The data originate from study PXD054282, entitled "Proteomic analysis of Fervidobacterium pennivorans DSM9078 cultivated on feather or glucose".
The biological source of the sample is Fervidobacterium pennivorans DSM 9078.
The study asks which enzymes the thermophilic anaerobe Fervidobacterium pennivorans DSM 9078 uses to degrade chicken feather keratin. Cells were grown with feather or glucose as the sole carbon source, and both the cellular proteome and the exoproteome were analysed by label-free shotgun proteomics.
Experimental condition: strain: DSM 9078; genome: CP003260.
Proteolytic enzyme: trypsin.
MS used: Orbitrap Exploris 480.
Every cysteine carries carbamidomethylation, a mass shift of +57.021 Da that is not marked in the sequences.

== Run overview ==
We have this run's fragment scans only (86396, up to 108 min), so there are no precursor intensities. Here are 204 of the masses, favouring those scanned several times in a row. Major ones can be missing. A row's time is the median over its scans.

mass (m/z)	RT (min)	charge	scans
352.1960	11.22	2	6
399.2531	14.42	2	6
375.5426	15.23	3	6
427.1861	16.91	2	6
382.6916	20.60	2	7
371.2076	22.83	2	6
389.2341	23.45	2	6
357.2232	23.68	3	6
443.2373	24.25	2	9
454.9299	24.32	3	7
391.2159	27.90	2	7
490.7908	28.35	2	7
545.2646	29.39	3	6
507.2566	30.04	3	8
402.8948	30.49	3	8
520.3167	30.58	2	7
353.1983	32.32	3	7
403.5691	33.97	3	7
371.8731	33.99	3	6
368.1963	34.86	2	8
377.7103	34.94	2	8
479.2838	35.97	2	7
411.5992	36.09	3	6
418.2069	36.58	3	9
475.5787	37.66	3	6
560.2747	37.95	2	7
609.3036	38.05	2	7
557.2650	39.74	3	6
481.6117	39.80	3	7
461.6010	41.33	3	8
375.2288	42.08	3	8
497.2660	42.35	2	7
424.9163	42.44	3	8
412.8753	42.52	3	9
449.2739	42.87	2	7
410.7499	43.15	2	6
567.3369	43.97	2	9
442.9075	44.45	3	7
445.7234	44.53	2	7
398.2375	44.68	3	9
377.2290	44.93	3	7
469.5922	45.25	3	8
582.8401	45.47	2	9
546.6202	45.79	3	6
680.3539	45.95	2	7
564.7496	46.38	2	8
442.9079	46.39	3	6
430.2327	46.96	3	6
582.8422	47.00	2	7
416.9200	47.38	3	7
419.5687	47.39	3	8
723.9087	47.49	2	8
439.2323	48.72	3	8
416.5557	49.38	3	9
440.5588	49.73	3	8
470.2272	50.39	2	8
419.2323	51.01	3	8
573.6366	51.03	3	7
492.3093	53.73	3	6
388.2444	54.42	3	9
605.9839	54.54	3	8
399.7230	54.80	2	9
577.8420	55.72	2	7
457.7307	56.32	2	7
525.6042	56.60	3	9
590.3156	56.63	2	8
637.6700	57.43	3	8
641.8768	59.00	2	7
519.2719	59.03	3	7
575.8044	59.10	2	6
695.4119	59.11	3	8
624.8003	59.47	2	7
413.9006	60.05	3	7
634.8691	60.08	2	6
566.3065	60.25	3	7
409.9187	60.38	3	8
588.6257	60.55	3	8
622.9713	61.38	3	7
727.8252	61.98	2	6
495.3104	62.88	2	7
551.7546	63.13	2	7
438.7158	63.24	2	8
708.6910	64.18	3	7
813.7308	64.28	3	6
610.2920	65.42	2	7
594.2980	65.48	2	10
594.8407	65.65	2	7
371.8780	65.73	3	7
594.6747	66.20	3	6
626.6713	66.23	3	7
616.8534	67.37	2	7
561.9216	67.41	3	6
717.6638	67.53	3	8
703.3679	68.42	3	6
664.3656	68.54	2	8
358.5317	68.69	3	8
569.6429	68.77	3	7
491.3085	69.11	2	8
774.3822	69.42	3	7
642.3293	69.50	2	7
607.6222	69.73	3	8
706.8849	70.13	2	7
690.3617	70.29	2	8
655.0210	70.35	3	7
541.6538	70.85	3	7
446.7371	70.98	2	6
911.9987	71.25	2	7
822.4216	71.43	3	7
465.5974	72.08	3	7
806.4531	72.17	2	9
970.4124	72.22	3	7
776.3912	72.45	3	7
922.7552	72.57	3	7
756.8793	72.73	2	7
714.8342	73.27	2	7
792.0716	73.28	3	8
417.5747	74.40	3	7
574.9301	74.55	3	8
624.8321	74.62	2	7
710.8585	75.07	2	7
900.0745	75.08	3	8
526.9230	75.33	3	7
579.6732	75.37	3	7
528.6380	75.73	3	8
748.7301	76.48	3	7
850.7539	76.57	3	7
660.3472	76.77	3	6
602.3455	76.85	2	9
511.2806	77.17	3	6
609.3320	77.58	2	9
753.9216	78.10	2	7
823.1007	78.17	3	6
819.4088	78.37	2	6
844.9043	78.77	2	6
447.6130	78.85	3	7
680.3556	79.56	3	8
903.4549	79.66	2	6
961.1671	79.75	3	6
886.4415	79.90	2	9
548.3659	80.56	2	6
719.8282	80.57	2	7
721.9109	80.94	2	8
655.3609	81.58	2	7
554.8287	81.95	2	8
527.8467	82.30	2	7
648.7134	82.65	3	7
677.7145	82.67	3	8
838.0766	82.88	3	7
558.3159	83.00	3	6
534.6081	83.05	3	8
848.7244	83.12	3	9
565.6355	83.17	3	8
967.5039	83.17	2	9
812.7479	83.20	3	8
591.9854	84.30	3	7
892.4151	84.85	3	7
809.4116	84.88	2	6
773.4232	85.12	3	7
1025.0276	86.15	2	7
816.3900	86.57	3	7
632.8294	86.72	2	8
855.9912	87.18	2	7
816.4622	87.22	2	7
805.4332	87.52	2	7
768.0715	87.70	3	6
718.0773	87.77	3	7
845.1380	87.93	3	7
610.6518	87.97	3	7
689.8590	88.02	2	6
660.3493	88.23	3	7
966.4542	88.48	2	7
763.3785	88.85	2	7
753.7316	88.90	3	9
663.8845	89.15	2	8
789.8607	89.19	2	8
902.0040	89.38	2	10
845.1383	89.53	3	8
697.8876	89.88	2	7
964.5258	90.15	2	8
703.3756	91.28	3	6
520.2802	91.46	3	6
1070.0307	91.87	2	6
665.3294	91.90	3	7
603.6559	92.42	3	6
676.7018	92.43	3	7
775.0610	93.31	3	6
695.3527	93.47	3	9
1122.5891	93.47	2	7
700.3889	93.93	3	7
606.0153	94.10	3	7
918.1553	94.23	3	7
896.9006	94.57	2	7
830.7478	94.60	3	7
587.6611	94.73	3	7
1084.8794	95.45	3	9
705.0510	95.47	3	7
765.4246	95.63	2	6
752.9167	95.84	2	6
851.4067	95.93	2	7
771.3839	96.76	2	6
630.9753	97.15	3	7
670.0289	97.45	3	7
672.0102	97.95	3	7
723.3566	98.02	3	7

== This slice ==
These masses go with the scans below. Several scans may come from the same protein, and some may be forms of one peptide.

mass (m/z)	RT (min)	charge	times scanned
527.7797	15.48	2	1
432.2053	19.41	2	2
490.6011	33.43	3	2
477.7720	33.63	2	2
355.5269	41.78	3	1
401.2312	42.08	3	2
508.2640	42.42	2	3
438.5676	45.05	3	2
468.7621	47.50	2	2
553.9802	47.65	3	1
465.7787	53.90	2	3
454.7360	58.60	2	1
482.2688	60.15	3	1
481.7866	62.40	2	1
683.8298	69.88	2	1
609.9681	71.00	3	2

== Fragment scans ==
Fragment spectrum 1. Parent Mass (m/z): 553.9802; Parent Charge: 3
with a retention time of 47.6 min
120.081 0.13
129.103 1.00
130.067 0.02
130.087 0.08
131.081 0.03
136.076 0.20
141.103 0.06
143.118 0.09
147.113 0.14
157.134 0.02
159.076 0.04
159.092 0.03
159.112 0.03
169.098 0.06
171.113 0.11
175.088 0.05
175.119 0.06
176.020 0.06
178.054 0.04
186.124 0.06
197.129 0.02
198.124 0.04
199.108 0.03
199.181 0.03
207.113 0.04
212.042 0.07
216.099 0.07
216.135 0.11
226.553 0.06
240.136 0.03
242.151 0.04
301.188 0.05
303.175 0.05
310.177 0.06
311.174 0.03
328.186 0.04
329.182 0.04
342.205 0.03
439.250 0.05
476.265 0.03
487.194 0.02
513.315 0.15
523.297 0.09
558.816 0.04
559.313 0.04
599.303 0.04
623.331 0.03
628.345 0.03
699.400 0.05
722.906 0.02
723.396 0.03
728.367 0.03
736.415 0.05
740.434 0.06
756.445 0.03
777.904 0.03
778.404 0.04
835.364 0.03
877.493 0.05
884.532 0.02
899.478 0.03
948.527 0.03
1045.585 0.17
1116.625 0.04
Peptide: SKSAGLAPAHGLFLYK - 0.99
Source protein: tRNA pseudouridine synthase A (truA, H9UAR9)
What each peak is:
- 129.103: y1-H2O
- 136.076: imm Y
- 1045.585: y9
- 147.113: y1
- 120.081: imm F
- 216.135: b2
- 523.297: y9^2+
- 130.087: y1-NH3
- 216.099: int(SAG)
- 740.434: y6
- 310.177: y2
- 439.250: y7^2+
- 877.493: y7
- 242.151: int(AGL)
- 198.124: b2-H2O
- 1116.625: y10
- 329.182: int(SAGL)
- 207.113: b5-H2O^2+
- 559.313: y10^2+ isotope
- 558.816: y10^2+
- 240.136: int(APA)
- 623.331: int(PAHGLF)
- 199.108: b2-NH3
- 476.265: int(PAHGL)
- 948.527: y8
- 722.906: y14^2+

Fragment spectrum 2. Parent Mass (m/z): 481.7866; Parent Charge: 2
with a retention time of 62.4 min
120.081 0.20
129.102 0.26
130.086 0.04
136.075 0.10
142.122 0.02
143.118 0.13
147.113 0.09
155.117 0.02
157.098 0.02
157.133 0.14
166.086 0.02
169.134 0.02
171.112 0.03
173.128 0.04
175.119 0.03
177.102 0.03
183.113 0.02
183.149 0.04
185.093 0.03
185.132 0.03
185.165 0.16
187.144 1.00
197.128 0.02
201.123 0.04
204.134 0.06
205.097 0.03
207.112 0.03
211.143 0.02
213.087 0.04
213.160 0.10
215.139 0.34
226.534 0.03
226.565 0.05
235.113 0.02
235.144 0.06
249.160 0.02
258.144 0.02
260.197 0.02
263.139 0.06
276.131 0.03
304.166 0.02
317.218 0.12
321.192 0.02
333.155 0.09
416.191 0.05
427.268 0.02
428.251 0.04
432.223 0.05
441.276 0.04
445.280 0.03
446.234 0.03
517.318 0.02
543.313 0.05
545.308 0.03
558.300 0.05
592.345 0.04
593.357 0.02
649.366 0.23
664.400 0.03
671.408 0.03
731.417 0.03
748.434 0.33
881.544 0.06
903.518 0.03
Peptide: TLVGFQLGK - 0.99
Source protein: Multidrug-efflux transporter (Ferpe_0225, H9UA33)
What each peak is:
- 187.144: a2
- 215.139: b2
- 748.434: y7
- 129.102: y1-H2O
- 649.366: y6
- 120.081: imm F
- 185.165: int(LV-CO)
- 143.118: int(LG-CO)
- 317.218: y3
- 213.160: int(LV)
- 147.113: y1
- 333.155: int(GFQ)
- 204.134: y2
- 432.223: int(VGFQ)
- 130.086: y1-NH3
- 592.345: y5
- 428.251: y4-NH3
- 445.280: y4
- 205.097: int(GF)
- 171.112: int(LG)
- 177.102: int(GF-CO)
- 197.128: b2-H2O
- 427.268: y4-H2O
- 157.098: int(VG)
- 304.166: int(VGF)

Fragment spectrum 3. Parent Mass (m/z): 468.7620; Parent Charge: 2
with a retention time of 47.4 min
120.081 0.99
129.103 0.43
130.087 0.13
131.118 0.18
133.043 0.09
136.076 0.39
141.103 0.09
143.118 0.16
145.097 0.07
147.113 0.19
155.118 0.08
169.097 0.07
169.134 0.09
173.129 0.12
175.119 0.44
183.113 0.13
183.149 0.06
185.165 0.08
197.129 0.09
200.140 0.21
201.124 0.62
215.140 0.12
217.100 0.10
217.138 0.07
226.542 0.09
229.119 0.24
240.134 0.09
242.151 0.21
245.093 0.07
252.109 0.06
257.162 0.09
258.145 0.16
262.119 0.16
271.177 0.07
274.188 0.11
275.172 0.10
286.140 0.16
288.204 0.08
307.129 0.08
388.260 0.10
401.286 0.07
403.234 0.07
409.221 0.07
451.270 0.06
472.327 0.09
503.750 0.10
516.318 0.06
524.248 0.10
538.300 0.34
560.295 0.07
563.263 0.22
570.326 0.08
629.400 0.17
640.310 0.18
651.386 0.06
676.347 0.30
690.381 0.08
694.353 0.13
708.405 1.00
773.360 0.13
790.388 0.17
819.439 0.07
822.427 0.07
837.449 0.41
Peptide: VEGISYLR - 0.99
Source protein: tRNA pseudouridine synthase A (truA, H9UAR9)
What each peak is:
- 708.405: y6
- 201.124: a2
- 175.119: y1
- 837.449: y7
- 136.076: imm Y
- 538.300: y4
- 229.119: b2
- 286.140: b3
- 258.145: a3
- 288.204: y2
- 271.177: y2-NH3
- 819.439: y7-H2O
- 451.270: y3
- 651.386: y5

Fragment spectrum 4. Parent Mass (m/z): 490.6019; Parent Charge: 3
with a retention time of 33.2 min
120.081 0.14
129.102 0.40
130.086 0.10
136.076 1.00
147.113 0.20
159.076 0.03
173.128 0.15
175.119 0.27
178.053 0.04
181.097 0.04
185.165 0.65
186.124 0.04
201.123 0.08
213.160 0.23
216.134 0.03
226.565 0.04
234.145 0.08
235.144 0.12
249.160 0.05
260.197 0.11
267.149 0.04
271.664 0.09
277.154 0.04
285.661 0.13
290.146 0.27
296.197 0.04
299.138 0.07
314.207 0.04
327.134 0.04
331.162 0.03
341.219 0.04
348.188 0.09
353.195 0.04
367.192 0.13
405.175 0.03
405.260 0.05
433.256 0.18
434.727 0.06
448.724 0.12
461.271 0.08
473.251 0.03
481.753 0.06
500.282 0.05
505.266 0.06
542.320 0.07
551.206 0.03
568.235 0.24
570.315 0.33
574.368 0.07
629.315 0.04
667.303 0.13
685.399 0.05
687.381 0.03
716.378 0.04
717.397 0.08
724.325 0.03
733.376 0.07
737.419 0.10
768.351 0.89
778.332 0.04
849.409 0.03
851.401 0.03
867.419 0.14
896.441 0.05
Peptide: RIYHYYILNSK - 0.99
Source protein: tRNA pseudouridine synthase A (truA, H9UAR9)
What each peak is:
- 136.076: imm Y
- 129.102: y1-H2O
- 570.315: b4
- 147.113: y1
- 433.256: b3
- 285.661: b4^2+
- 367.192: b5^2+
- 448.724: b6^2+
- 130.086: y1-NH3
- 737.419: y6
- 348.188: y3
- 234.145: y2
- 461.271: y4
- 733.376: b5
- 542.320: a4
- 505.266: b7^2+
- 405.260: a3
- 896.441: b6
- 341.219: int(ILN)
- 216.134: y2-H2O
- 331.162: y3-NH3

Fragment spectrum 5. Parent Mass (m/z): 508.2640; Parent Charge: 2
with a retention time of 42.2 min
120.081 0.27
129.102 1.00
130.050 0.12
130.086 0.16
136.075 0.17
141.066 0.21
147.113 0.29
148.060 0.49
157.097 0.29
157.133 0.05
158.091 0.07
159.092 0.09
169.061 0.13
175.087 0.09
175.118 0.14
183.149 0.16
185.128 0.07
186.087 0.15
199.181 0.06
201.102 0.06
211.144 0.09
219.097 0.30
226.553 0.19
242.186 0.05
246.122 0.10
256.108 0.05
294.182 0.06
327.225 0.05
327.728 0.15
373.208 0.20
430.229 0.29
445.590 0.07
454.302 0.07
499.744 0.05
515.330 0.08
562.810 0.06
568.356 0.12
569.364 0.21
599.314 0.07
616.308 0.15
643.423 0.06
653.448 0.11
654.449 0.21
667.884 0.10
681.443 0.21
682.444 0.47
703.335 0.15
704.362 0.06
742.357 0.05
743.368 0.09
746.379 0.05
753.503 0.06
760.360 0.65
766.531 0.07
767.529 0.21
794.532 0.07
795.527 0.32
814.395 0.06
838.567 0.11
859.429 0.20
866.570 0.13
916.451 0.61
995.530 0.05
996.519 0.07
Peptide: VGVGSWGPEK - 0.99
Source protein: tRNA pseudouridine synthase A (truA, H9UAR9)
What each peak is:
- 129.102: a2
- 760.360: y7
- 916.451: y9
- 157.097: b2
- 430.229: y4
- 147.113: y1
- 373.208: y3
- 859.429: y8
- 130.086: y1-NH3
- 616.308: y5
- 703.335: y6
- 159.092: imm W
- 742.357: y7-H2O

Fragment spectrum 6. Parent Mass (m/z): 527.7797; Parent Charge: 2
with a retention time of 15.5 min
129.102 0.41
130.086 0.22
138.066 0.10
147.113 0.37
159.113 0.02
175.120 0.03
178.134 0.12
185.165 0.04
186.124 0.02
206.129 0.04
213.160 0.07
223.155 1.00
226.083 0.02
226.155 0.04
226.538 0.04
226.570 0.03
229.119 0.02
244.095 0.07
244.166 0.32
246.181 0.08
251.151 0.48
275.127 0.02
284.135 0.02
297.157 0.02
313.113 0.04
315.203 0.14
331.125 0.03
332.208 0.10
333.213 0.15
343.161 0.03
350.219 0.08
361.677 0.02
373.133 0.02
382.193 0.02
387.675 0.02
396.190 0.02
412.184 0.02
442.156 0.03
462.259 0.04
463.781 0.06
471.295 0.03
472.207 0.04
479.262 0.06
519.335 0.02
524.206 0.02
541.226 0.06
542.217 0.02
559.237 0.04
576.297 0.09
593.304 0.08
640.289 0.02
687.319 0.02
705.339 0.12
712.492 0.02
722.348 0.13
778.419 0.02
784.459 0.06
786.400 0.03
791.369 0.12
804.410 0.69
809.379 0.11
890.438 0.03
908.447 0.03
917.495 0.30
Peptide: HIVENESVK - 0.99
Source protein: Multidrug-efflux transporter (Ferpe_0225, H9UA33)
What each peak is:
- 223.155: a2
- 804.410: y7
- 251.151: b2
- 129.102: y1-H2O
- 147.113: y1
- 917.495: y8
- 130.086: y1-NH3
- 333.213: y3
- 315.203: y3-H2O
- 722.348: b6
- 791.369: b7-H2O
- 705.339: y6
- 809.379: b7
- 332.208: b3-H2O
- 576.297: y5
- 246.181: y2
- 593.304: b5
- 350.219: b3
- 244.095: int(EN)
- 213.160: int(IV)
- 479.262: b4
- 313.113: int(NES-H2O)
- 185.165: int(IV-CO)
- 472.207: int(VENE)
- 462.259: y4
- 343.161: int(VEN)
- 786.400: y7-H2O
- 890.438: b8-H2O
- 331.125: int(NES)
- 908.447: b8
- 361.677: b6^2+
- 373.133: int(ENE)
- 297.157: b5^2+
- 226.083: int(EN-H2O)
- 396.190: b7-H2O^2+
- 229.119: int(VE)

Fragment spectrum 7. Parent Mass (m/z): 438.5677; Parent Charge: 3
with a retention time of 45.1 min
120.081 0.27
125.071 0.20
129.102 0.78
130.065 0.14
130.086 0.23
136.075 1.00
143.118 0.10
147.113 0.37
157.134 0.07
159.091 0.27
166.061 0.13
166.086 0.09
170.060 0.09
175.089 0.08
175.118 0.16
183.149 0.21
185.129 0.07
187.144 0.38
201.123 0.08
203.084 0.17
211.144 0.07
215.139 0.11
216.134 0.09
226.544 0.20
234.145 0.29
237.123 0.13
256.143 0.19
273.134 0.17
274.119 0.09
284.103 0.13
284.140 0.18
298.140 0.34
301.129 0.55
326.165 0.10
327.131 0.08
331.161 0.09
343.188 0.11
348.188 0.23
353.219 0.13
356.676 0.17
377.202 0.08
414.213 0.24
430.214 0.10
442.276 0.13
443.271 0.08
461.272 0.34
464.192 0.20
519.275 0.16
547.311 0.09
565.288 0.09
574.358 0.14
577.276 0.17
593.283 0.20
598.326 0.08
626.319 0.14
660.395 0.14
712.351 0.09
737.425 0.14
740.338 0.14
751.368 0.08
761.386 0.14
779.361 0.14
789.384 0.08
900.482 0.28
Compared with scan 4, the neutral mass is about 156.10 Da lighter. Recurring here: that scan's y1, y2, y3, y4 and y6. Moved by the same mass: that scan's b4 to 414.213 (b3 here), b5 to 577.276 (b4 here), b6 to 740.338 (b5 here).
Peptide: IYHYYILNSK - 0.99
Source protein: tRNA pseudouridine synthase A (truA, H9UAR9)
What each peak is:
- 136.075: imm Y
- 129.102: y1-H2O
- 147.113: y1
- 461.272: y4
- 234.145: y2
- 900.482: y7
- 414.213: b3
- 348.188: y3
- 130.086: y1-NH3
- 464.192: int(YHY)
- 577.276: b4
- 519.275: y8^2+
- 740.338: b5
- 737.425: y6
- 574.358: y5
- 216.134: y2-H2O
- 331.161: y3-NH3
- 166.086: y3-NH3^2+

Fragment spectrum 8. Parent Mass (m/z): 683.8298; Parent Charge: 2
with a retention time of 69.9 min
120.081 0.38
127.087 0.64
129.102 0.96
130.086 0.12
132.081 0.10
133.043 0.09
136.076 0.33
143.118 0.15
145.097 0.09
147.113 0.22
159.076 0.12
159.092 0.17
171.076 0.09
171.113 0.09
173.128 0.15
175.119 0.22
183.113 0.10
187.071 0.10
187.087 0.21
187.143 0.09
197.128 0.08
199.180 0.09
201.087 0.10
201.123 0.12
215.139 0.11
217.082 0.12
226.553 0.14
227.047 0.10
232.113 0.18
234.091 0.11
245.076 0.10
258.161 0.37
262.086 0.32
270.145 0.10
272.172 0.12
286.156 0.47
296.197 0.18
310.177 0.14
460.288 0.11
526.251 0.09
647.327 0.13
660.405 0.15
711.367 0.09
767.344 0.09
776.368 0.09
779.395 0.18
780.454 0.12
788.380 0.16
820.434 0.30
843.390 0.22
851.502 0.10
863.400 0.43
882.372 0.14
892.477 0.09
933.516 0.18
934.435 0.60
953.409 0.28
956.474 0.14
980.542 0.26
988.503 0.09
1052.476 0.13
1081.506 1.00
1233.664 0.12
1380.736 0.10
Peptide: VWFASENFNPR - 0.99
Source protein: tRNA pseudouridine synthase A (truA, H9UAR9)
What each peak is:
- 1081.506: y9
- 934.435: y8
- 286.156: b2
- 863.400: y7
- 120.081: imm F
- 258.161: a2
- 175.119: y1
- 159.092: imm W
- 647.327: y5
- 272.172: y2
- 776.368: y6
Probably co-isolated: GVIKPGVEAEIIGM[Oxidation]SYEIK/3 at m/z 683.70, with y1 147.113, y7 843.390, b9 851.502, y8 956.474, b10 980.542

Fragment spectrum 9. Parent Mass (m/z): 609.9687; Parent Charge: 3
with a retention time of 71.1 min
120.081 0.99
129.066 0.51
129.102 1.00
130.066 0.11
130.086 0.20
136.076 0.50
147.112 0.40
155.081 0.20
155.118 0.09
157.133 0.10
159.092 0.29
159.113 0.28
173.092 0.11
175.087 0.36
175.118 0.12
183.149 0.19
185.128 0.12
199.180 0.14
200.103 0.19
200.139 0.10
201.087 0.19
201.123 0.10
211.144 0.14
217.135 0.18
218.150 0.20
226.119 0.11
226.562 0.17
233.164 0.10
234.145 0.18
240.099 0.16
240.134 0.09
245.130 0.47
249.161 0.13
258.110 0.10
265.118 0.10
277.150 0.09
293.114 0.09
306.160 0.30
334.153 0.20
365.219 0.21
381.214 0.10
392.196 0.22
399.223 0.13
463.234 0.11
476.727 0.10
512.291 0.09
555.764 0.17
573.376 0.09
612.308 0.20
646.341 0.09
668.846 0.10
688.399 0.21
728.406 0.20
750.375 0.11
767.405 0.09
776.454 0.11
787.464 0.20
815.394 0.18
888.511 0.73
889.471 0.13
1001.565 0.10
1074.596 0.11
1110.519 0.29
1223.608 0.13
Peptide: AGAEYLIGTHDFTAFSK - 0.99
Source protein: tRNA pseudouridine synthase A (truA, H9UAR9)
What each peak is:
- 129.102: y1-H2O
- 120.081: imm F
- 129.066: b2
- 136.076: imm Y
- 147.112: y1
- 1110.519: y10
- 612.308: y11^2+
- 130.086: y1-NH3
- 200.103: b3
- 815.394: y7
- 234.145: y2
- 555.764: y10^2+
- 240.099: int(GAE-H2O)
- 1223.608: y11
- 750.375: y13^2+
- 258.110: int(GAE)
- 668.846: y12^2+
- 381.214: y3
- 476.727: y8^2+
- 277.150: y5^2+

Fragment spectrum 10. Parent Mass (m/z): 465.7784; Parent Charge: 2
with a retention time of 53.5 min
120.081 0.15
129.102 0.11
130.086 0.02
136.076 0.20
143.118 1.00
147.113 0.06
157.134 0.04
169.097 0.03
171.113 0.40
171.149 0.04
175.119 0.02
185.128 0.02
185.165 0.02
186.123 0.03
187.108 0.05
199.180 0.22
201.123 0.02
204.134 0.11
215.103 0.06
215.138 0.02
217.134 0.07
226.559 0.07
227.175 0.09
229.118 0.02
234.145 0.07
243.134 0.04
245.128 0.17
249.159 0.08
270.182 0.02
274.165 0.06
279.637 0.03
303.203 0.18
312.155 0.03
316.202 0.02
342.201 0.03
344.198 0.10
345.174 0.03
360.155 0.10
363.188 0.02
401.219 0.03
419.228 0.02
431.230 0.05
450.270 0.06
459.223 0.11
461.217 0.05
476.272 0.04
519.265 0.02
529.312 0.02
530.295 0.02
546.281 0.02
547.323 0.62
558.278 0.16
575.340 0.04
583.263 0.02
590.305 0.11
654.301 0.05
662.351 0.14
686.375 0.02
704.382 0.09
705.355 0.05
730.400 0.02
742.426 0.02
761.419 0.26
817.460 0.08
Peptide: ILEVLESK - 0.90
Source protein: tRNA pseudouridine synthase A (truA, H9UAR9)
What each peak is:
- 199.180: a2
- 129.102: y1-H2O
- 227.175: b2
- 704.382: y6
- 817.460: y7
- 234.145: y2
- 147.113: y1
- 476.272: y4
- 575.340: y5
- 345.174: y3-H2O
- 130.086: y1-NH3
- 686.375: y6-H2O
- 363.188: y3
Probably co-isolated: AVVDPFVGK/2 at m/z 466.27, with b2 171.113, y2 204.134, b3 270.182, y3 303.203, y4 450.270, y5 547.323, y6 662.351, y7 761.419

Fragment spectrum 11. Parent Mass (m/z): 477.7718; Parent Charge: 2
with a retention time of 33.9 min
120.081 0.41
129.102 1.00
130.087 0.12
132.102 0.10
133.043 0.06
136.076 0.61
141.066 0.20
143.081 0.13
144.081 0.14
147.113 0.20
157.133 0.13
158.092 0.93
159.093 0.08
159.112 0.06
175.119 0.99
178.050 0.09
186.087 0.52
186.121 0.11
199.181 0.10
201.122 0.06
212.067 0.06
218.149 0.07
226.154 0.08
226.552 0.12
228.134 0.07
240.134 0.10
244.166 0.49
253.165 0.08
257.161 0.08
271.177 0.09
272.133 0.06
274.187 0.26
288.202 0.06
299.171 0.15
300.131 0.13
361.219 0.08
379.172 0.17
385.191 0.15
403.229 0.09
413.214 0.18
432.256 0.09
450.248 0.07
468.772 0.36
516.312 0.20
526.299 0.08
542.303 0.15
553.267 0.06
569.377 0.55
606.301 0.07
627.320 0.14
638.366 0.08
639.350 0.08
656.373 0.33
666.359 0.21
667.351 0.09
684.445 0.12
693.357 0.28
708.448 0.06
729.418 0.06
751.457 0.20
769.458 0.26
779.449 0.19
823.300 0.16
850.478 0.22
Peptide: NALNANLPK - 0.99
Source protein: tRNA pseudouridine synthase A (truA, H9UAR9)
What each peak is:
- 129.102: y1-H2O
- 158.092: a2
- 186.087: b2
- 244.166: y2
- 656.373: y6
- 769.458: y7
- 147.113: y1
- 413.214: b4
- 299.171: b3
- 300.131: int(NAN)
- 130.087: y1-NH3
- 271.177: a3
- 226.154: y2-H2O
- 159.093: a2 isotope
- 639.350: y6-NH3

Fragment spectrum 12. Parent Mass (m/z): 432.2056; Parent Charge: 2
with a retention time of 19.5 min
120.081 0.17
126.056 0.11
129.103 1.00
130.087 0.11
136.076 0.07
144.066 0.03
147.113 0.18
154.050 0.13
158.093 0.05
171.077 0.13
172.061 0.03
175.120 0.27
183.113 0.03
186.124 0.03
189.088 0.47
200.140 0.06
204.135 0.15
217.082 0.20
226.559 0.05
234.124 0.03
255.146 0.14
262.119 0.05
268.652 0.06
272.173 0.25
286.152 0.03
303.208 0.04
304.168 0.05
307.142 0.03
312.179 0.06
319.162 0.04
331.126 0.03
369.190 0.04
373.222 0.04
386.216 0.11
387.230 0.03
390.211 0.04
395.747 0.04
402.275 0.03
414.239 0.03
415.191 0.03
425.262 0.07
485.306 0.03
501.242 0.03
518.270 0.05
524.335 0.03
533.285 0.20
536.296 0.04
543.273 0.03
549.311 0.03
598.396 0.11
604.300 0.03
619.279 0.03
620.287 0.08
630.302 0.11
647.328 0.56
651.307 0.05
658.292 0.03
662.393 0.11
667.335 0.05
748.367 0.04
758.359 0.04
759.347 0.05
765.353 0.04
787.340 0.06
Compared with scan 8, this peptide measures about 503.25 Da lighter. Shared peaks include that scan's y1, y2 and y5.
Peptide: SENFNPR - 0.99
Source protein: tRNA pseudouridine synthase A (truA, H9UAR9)
What each peak is:
- 647.328: y5
- 189.088: a2
- 175.120: y1
- 272.173: y2
- 217.082: b2
- 533.285: y4
- 120.081: imm F
- 255.146: y2-NH3
- 386.216: y3
- 630.302: y5-NH3
- 262.119: int(NF)
- 759.347: y6-NH3
- 158.093: y1-NH3
- 758.359: y6-H2O
- 369.190: y3-NH3
- 234.124: int(NF-CO)
- 331.126: b3

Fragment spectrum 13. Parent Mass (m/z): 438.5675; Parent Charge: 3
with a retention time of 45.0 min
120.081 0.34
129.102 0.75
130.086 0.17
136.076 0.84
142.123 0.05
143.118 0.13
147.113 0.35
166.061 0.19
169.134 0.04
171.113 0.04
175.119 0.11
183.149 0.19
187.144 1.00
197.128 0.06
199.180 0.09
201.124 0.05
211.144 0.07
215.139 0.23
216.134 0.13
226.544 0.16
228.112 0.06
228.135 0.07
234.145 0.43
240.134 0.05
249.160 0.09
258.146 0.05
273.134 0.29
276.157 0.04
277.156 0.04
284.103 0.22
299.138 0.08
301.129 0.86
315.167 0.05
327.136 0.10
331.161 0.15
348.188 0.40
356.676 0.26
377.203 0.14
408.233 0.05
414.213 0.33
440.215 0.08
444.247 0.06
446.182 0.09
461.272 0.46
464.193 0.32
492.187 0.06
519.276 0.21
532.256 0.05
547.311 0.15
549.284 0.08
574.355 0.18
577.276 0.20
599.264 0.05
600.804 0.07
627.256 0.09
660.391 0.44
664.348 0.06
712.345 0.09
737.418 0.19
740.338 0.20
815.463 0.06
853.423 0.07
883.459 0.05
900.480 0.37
Same precursor as scan 7 and at about the same time. Recurring here: scan 7's y1, y2, y3, y4, y5, y6, y7 and y8^2+.
Peptide: IYHYYILNSK - 0.99
Source protein: tRNA pseudouridine synthase A (truA, H9UAR9)
What each peak is:
- 301.129: int(YH)
- 136.076: imm Y
- 129.102: y1-H2O
- 461.272: y4
- 234.145: y2
- 348.188: y3
- 900.480: y7
- 147.113: y1
- 414.213: b3
- 464.193: int(YHY)
- 273.134: int(YH-CO)
- 519.276: y8^2+
- 577.276: b4
- 740.338: b5
- 737.418: y6
- 574.355: y5
- 130.086: y1-NH3
- 331.161: y3-NH3
- 216.134: y2-H2O
- 327.136: int(YY)
- 249.160: a2
- 712.345: a5
- 627.256: int(YHYY)
- 440.215: int(YYI)
- 549.284: a4
- 299.138: int(YY-CO)
- 228.135: int(LN)
- 600.804: y9^2+
- 853.423: b6
- 444.247: y4-NH3
- 315.167: int(LNS)
- 883.459: y7-NH3
- 277.156: b2

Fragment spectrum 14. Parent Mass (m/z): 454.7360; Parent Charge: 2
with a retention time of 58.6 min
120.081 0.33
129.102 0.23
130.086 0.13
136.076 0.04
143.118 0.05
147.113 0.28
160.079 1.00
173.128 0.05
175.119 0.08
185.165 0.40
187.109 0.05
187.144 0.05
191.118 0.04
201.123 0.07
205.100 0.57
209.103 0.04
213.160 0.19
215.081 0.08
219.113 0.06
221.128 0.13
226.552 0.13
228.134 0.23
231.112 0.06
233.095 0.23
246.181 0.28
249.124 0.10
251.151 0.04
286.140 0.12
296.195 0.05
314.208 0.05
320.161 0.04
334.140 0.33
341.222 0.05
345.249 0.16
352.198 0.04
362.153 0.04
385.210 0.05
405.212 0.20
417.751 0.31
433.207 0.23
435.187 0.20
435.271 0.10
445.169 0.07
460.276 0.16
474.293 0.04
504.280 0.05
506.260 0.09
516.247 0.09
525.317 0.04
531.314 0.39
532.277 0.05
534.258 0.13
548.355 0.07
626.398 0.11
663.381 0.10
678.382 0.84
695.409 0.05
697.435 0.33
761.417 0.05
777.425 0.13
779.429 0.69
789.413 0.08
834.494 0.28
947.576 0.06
Peptide: MNDIFLR - 0.90
Source protein: tRNA pseudouridine synthase A (truA, H9UAR9)
What each peak is:
- 120.081: imm F
- 777.425: y6
- 435.271: y3
- 663.381: y5
- 175.119: y1
- 548.355: y4

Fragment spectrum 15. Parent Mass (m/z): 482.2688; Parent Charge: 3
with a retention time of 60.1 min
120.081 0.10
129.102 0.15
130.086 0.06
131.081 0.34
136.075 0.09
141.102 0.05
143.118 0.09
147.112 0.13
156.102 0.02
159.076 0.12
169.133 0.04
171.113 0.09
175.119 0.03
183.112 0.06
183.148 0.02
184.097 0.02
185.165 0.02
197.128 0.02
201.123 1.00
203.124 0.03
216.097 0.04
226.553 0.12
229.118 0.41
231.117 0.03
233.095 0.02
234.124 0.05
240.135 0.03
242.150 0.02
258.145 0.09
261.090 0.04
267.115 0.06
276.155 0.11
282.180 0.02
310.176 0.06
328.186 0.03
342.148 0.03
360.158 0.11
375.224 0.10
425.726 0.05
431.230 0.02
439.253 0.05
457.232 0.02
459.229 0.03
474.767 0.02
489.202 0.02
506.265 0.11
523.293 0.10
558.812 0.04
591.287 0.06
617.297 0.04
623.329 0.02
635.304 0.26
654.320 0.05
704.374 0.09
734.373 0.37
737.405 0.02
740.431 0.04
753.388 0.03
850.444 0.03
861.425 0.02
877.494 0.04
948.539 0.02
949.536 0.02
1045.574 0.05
Compared with scan 1, the neutral mass is about 215.13 Da lighter. The peaks in common include that scan's y1, y2, y6, y7, y7^2+, y9, y9^2+ and y10^2+.
Peptide: SAGLAPAHGLFLYK - 0.99
Source protein: tRNA pseudouridine synthase A (truA, H9UAR9)
What each peak is:
- 131.081: a2
- 129.102: y1-H2O
- 147.112: y1
- 159.076: b2
- 120.081: imm F
- 523.293: y9^2+
- 136.075: imm Y
- 310.176: y2
- 130.086: y1-NH3
- 1045.574: y9
- 439.253: y7^2+
- 740.431: y6
- 877.494: y7
- 558.812: y10^2+
- 216.097: b3
- 240.135: int(APA)
- 242.150: int(AGL)
- 623.329: int(PAHGLF)
- 474.767: y8^2+
- 282.180: int(LAP)
Probably co-isolated: DLVEMVEK/2 at m/z 481.75, with b2 229.118, y2 276.155, b3 328.186, y3 375.224, b4 457.232, y4 506.265, y5 635.304, y6 734.373

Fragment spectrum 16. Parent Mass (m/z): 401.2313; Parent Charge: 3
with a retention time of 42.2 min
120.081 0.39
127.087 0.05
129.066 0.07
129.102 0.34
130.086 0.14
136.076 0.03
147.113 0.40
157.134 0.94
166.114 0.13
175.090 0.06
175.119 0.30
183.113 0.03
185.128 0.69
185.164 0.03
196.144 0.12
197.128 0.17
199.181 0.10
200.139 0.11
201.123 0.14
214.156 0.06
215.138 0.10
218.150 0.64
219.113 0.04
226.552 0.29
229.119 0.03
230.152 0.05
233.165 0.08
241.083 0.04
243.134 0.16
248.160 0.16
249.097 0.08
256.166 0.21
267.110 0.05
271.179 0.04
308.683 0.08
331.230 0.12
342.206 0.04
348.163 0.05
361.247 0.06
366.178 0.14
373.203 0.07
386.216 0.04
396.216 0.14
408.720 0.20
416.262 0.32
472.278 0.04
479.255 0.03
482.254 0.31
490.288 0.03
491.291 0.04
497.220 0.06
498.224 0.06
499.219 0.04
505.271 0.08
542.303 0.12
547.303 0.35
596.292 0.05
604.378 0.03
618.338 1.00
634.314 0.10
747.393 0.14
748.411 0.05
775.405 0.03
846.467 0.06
Relative to scan 10, the neutral mass is about 271.13 Da heavier. Shifted by that mass: scan 10's y2 to 505.271 (y4 here), y3 to 634.314 (y5 here), y4 to 747.393 (y6 here), y5 to 846.467 (y7 here).
Peptide: ILEVLESKDR - 0.70
Source protein: tRNA pseudouridine synthase A (truA, H9UAR9), if the peptide is right
What each peak is:
- 175.119: y1
- 747.393: y6
- 634.314: y5
- 199.181: a2
- 505.271: y4
- 846.467: y7
- 479.255: y8-H2O^2+
Probably co-isolated: ALAMGALR/2 at m/z 401.73, with b2 185.128, b3 256.166, y4 416.262, y5 547.303, y6 618.338

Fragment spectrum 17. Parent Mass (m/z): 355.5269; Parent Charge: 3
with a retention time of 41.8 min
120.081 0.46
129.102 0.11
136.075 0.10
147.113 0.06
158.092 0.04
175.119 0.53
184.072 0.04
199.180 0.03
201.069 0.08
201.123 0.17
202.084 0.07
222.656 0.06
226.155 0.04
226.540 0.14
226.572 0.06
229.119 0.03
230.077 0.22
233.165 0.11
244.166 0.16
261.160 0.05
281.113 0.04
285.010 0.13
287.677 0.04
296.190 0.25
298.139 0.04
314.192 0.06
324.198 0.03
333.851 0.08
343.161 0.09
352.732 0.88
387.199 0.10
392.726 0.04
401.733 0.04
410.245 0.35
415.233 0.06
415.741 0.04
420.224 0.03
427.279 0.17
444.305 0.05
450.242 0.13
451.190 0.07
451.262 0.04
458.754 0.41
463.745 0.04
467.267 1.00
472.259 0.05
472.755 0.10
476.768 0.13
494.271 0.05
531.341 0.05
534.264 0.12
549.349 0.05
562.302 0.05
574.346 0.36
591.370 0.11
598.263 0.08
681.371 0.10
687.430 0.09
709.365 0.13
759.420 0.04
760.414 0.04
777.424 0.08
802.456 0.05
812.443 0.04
Peptide: MNDIFLRR - 0.99
Source protein: tRNA pseudouridine synthase A (truA, H9UAR9)
What each peak is:
- 467.267: y7^2+
- 352.732: y5^2+
- 175.119: y1
- 120.081: imm F
- 458.754: y7-NH3^2+
- 574.346: y4-NH3
- 410.245: y6^2+
- 296.190: y4^2+
- 230.077: int(ND)
- 201.123: int(DI-CO)
- 427.279: y3-NH3
- 233.165: int(IF-CO)
- 591.370: y4
- 687.430: y5-NH3
- 343.161: int(NDI)
- 202.084: int(ND-CO)
- 222.656: y3^2+
- 314.192: y2-NH3
- 802.456: y6-NH3
- 261.160: int(IF)
- 444.305: y3
- 401.733: y6-NH3^2+
- 158.092: y1-NH3
- 287.677: y4-NH3^2+
- 229.119: int(DI)

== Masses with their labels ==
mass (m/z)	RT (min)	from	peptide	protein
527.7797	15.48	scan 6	HIVENESVK	Multidrug-efflux transporter (H9UA33)
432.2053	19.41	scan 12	SENFNPR	truA
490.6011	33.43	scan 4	RIYHYYILNSK	truA
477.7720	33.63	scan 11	NALNANLPK	truA
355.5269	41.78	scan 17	MNDIFLRR	truA
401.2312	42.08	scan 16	ILEVLESKDR (uncertain)	truA, if the peptide is right
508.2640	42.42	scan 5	VGVGSWGPEK	truA
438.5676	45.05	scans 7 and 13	IYHYYILNSK	truA
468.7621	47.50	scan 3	VEGISYLR	truA
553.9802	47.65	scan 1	SKSAGLAPAHGLFLYK	truA
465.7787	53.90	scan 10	ILEVLESK	truA
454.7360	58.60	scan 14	MNDIFLR	truA
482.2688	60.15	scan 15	SAGLAPAHGLFLYK	truA
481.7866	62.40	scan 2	TLVGFQLGK	Multidrug-efflux transporter (H9UA33)
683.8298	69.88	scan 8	VWFASENFNPR	truA
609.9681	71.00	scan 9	AGAEYLIGTHDFTAFSK	truA

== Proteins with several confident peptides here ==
- Scans 1, 3, 4, 5, 7, 8, 9, 10, 11, 12, 13, 14, 15 and 17: 13 peptides of tRNA pseudouridine synthase A (truA, H9UAR9). These scans cover residues 78-86, 93-103, 109-127, 143-159, 188-195, 208-225 and 228-243 of its 246 residues. Scan 16 may belong here too.
- Scans 2 and 6: 2 peptides of Multidrug-efflux transporter (Ferpe_0225, H9UA33). These scans cover residues 19-27 and 323-331 of its 473 residues.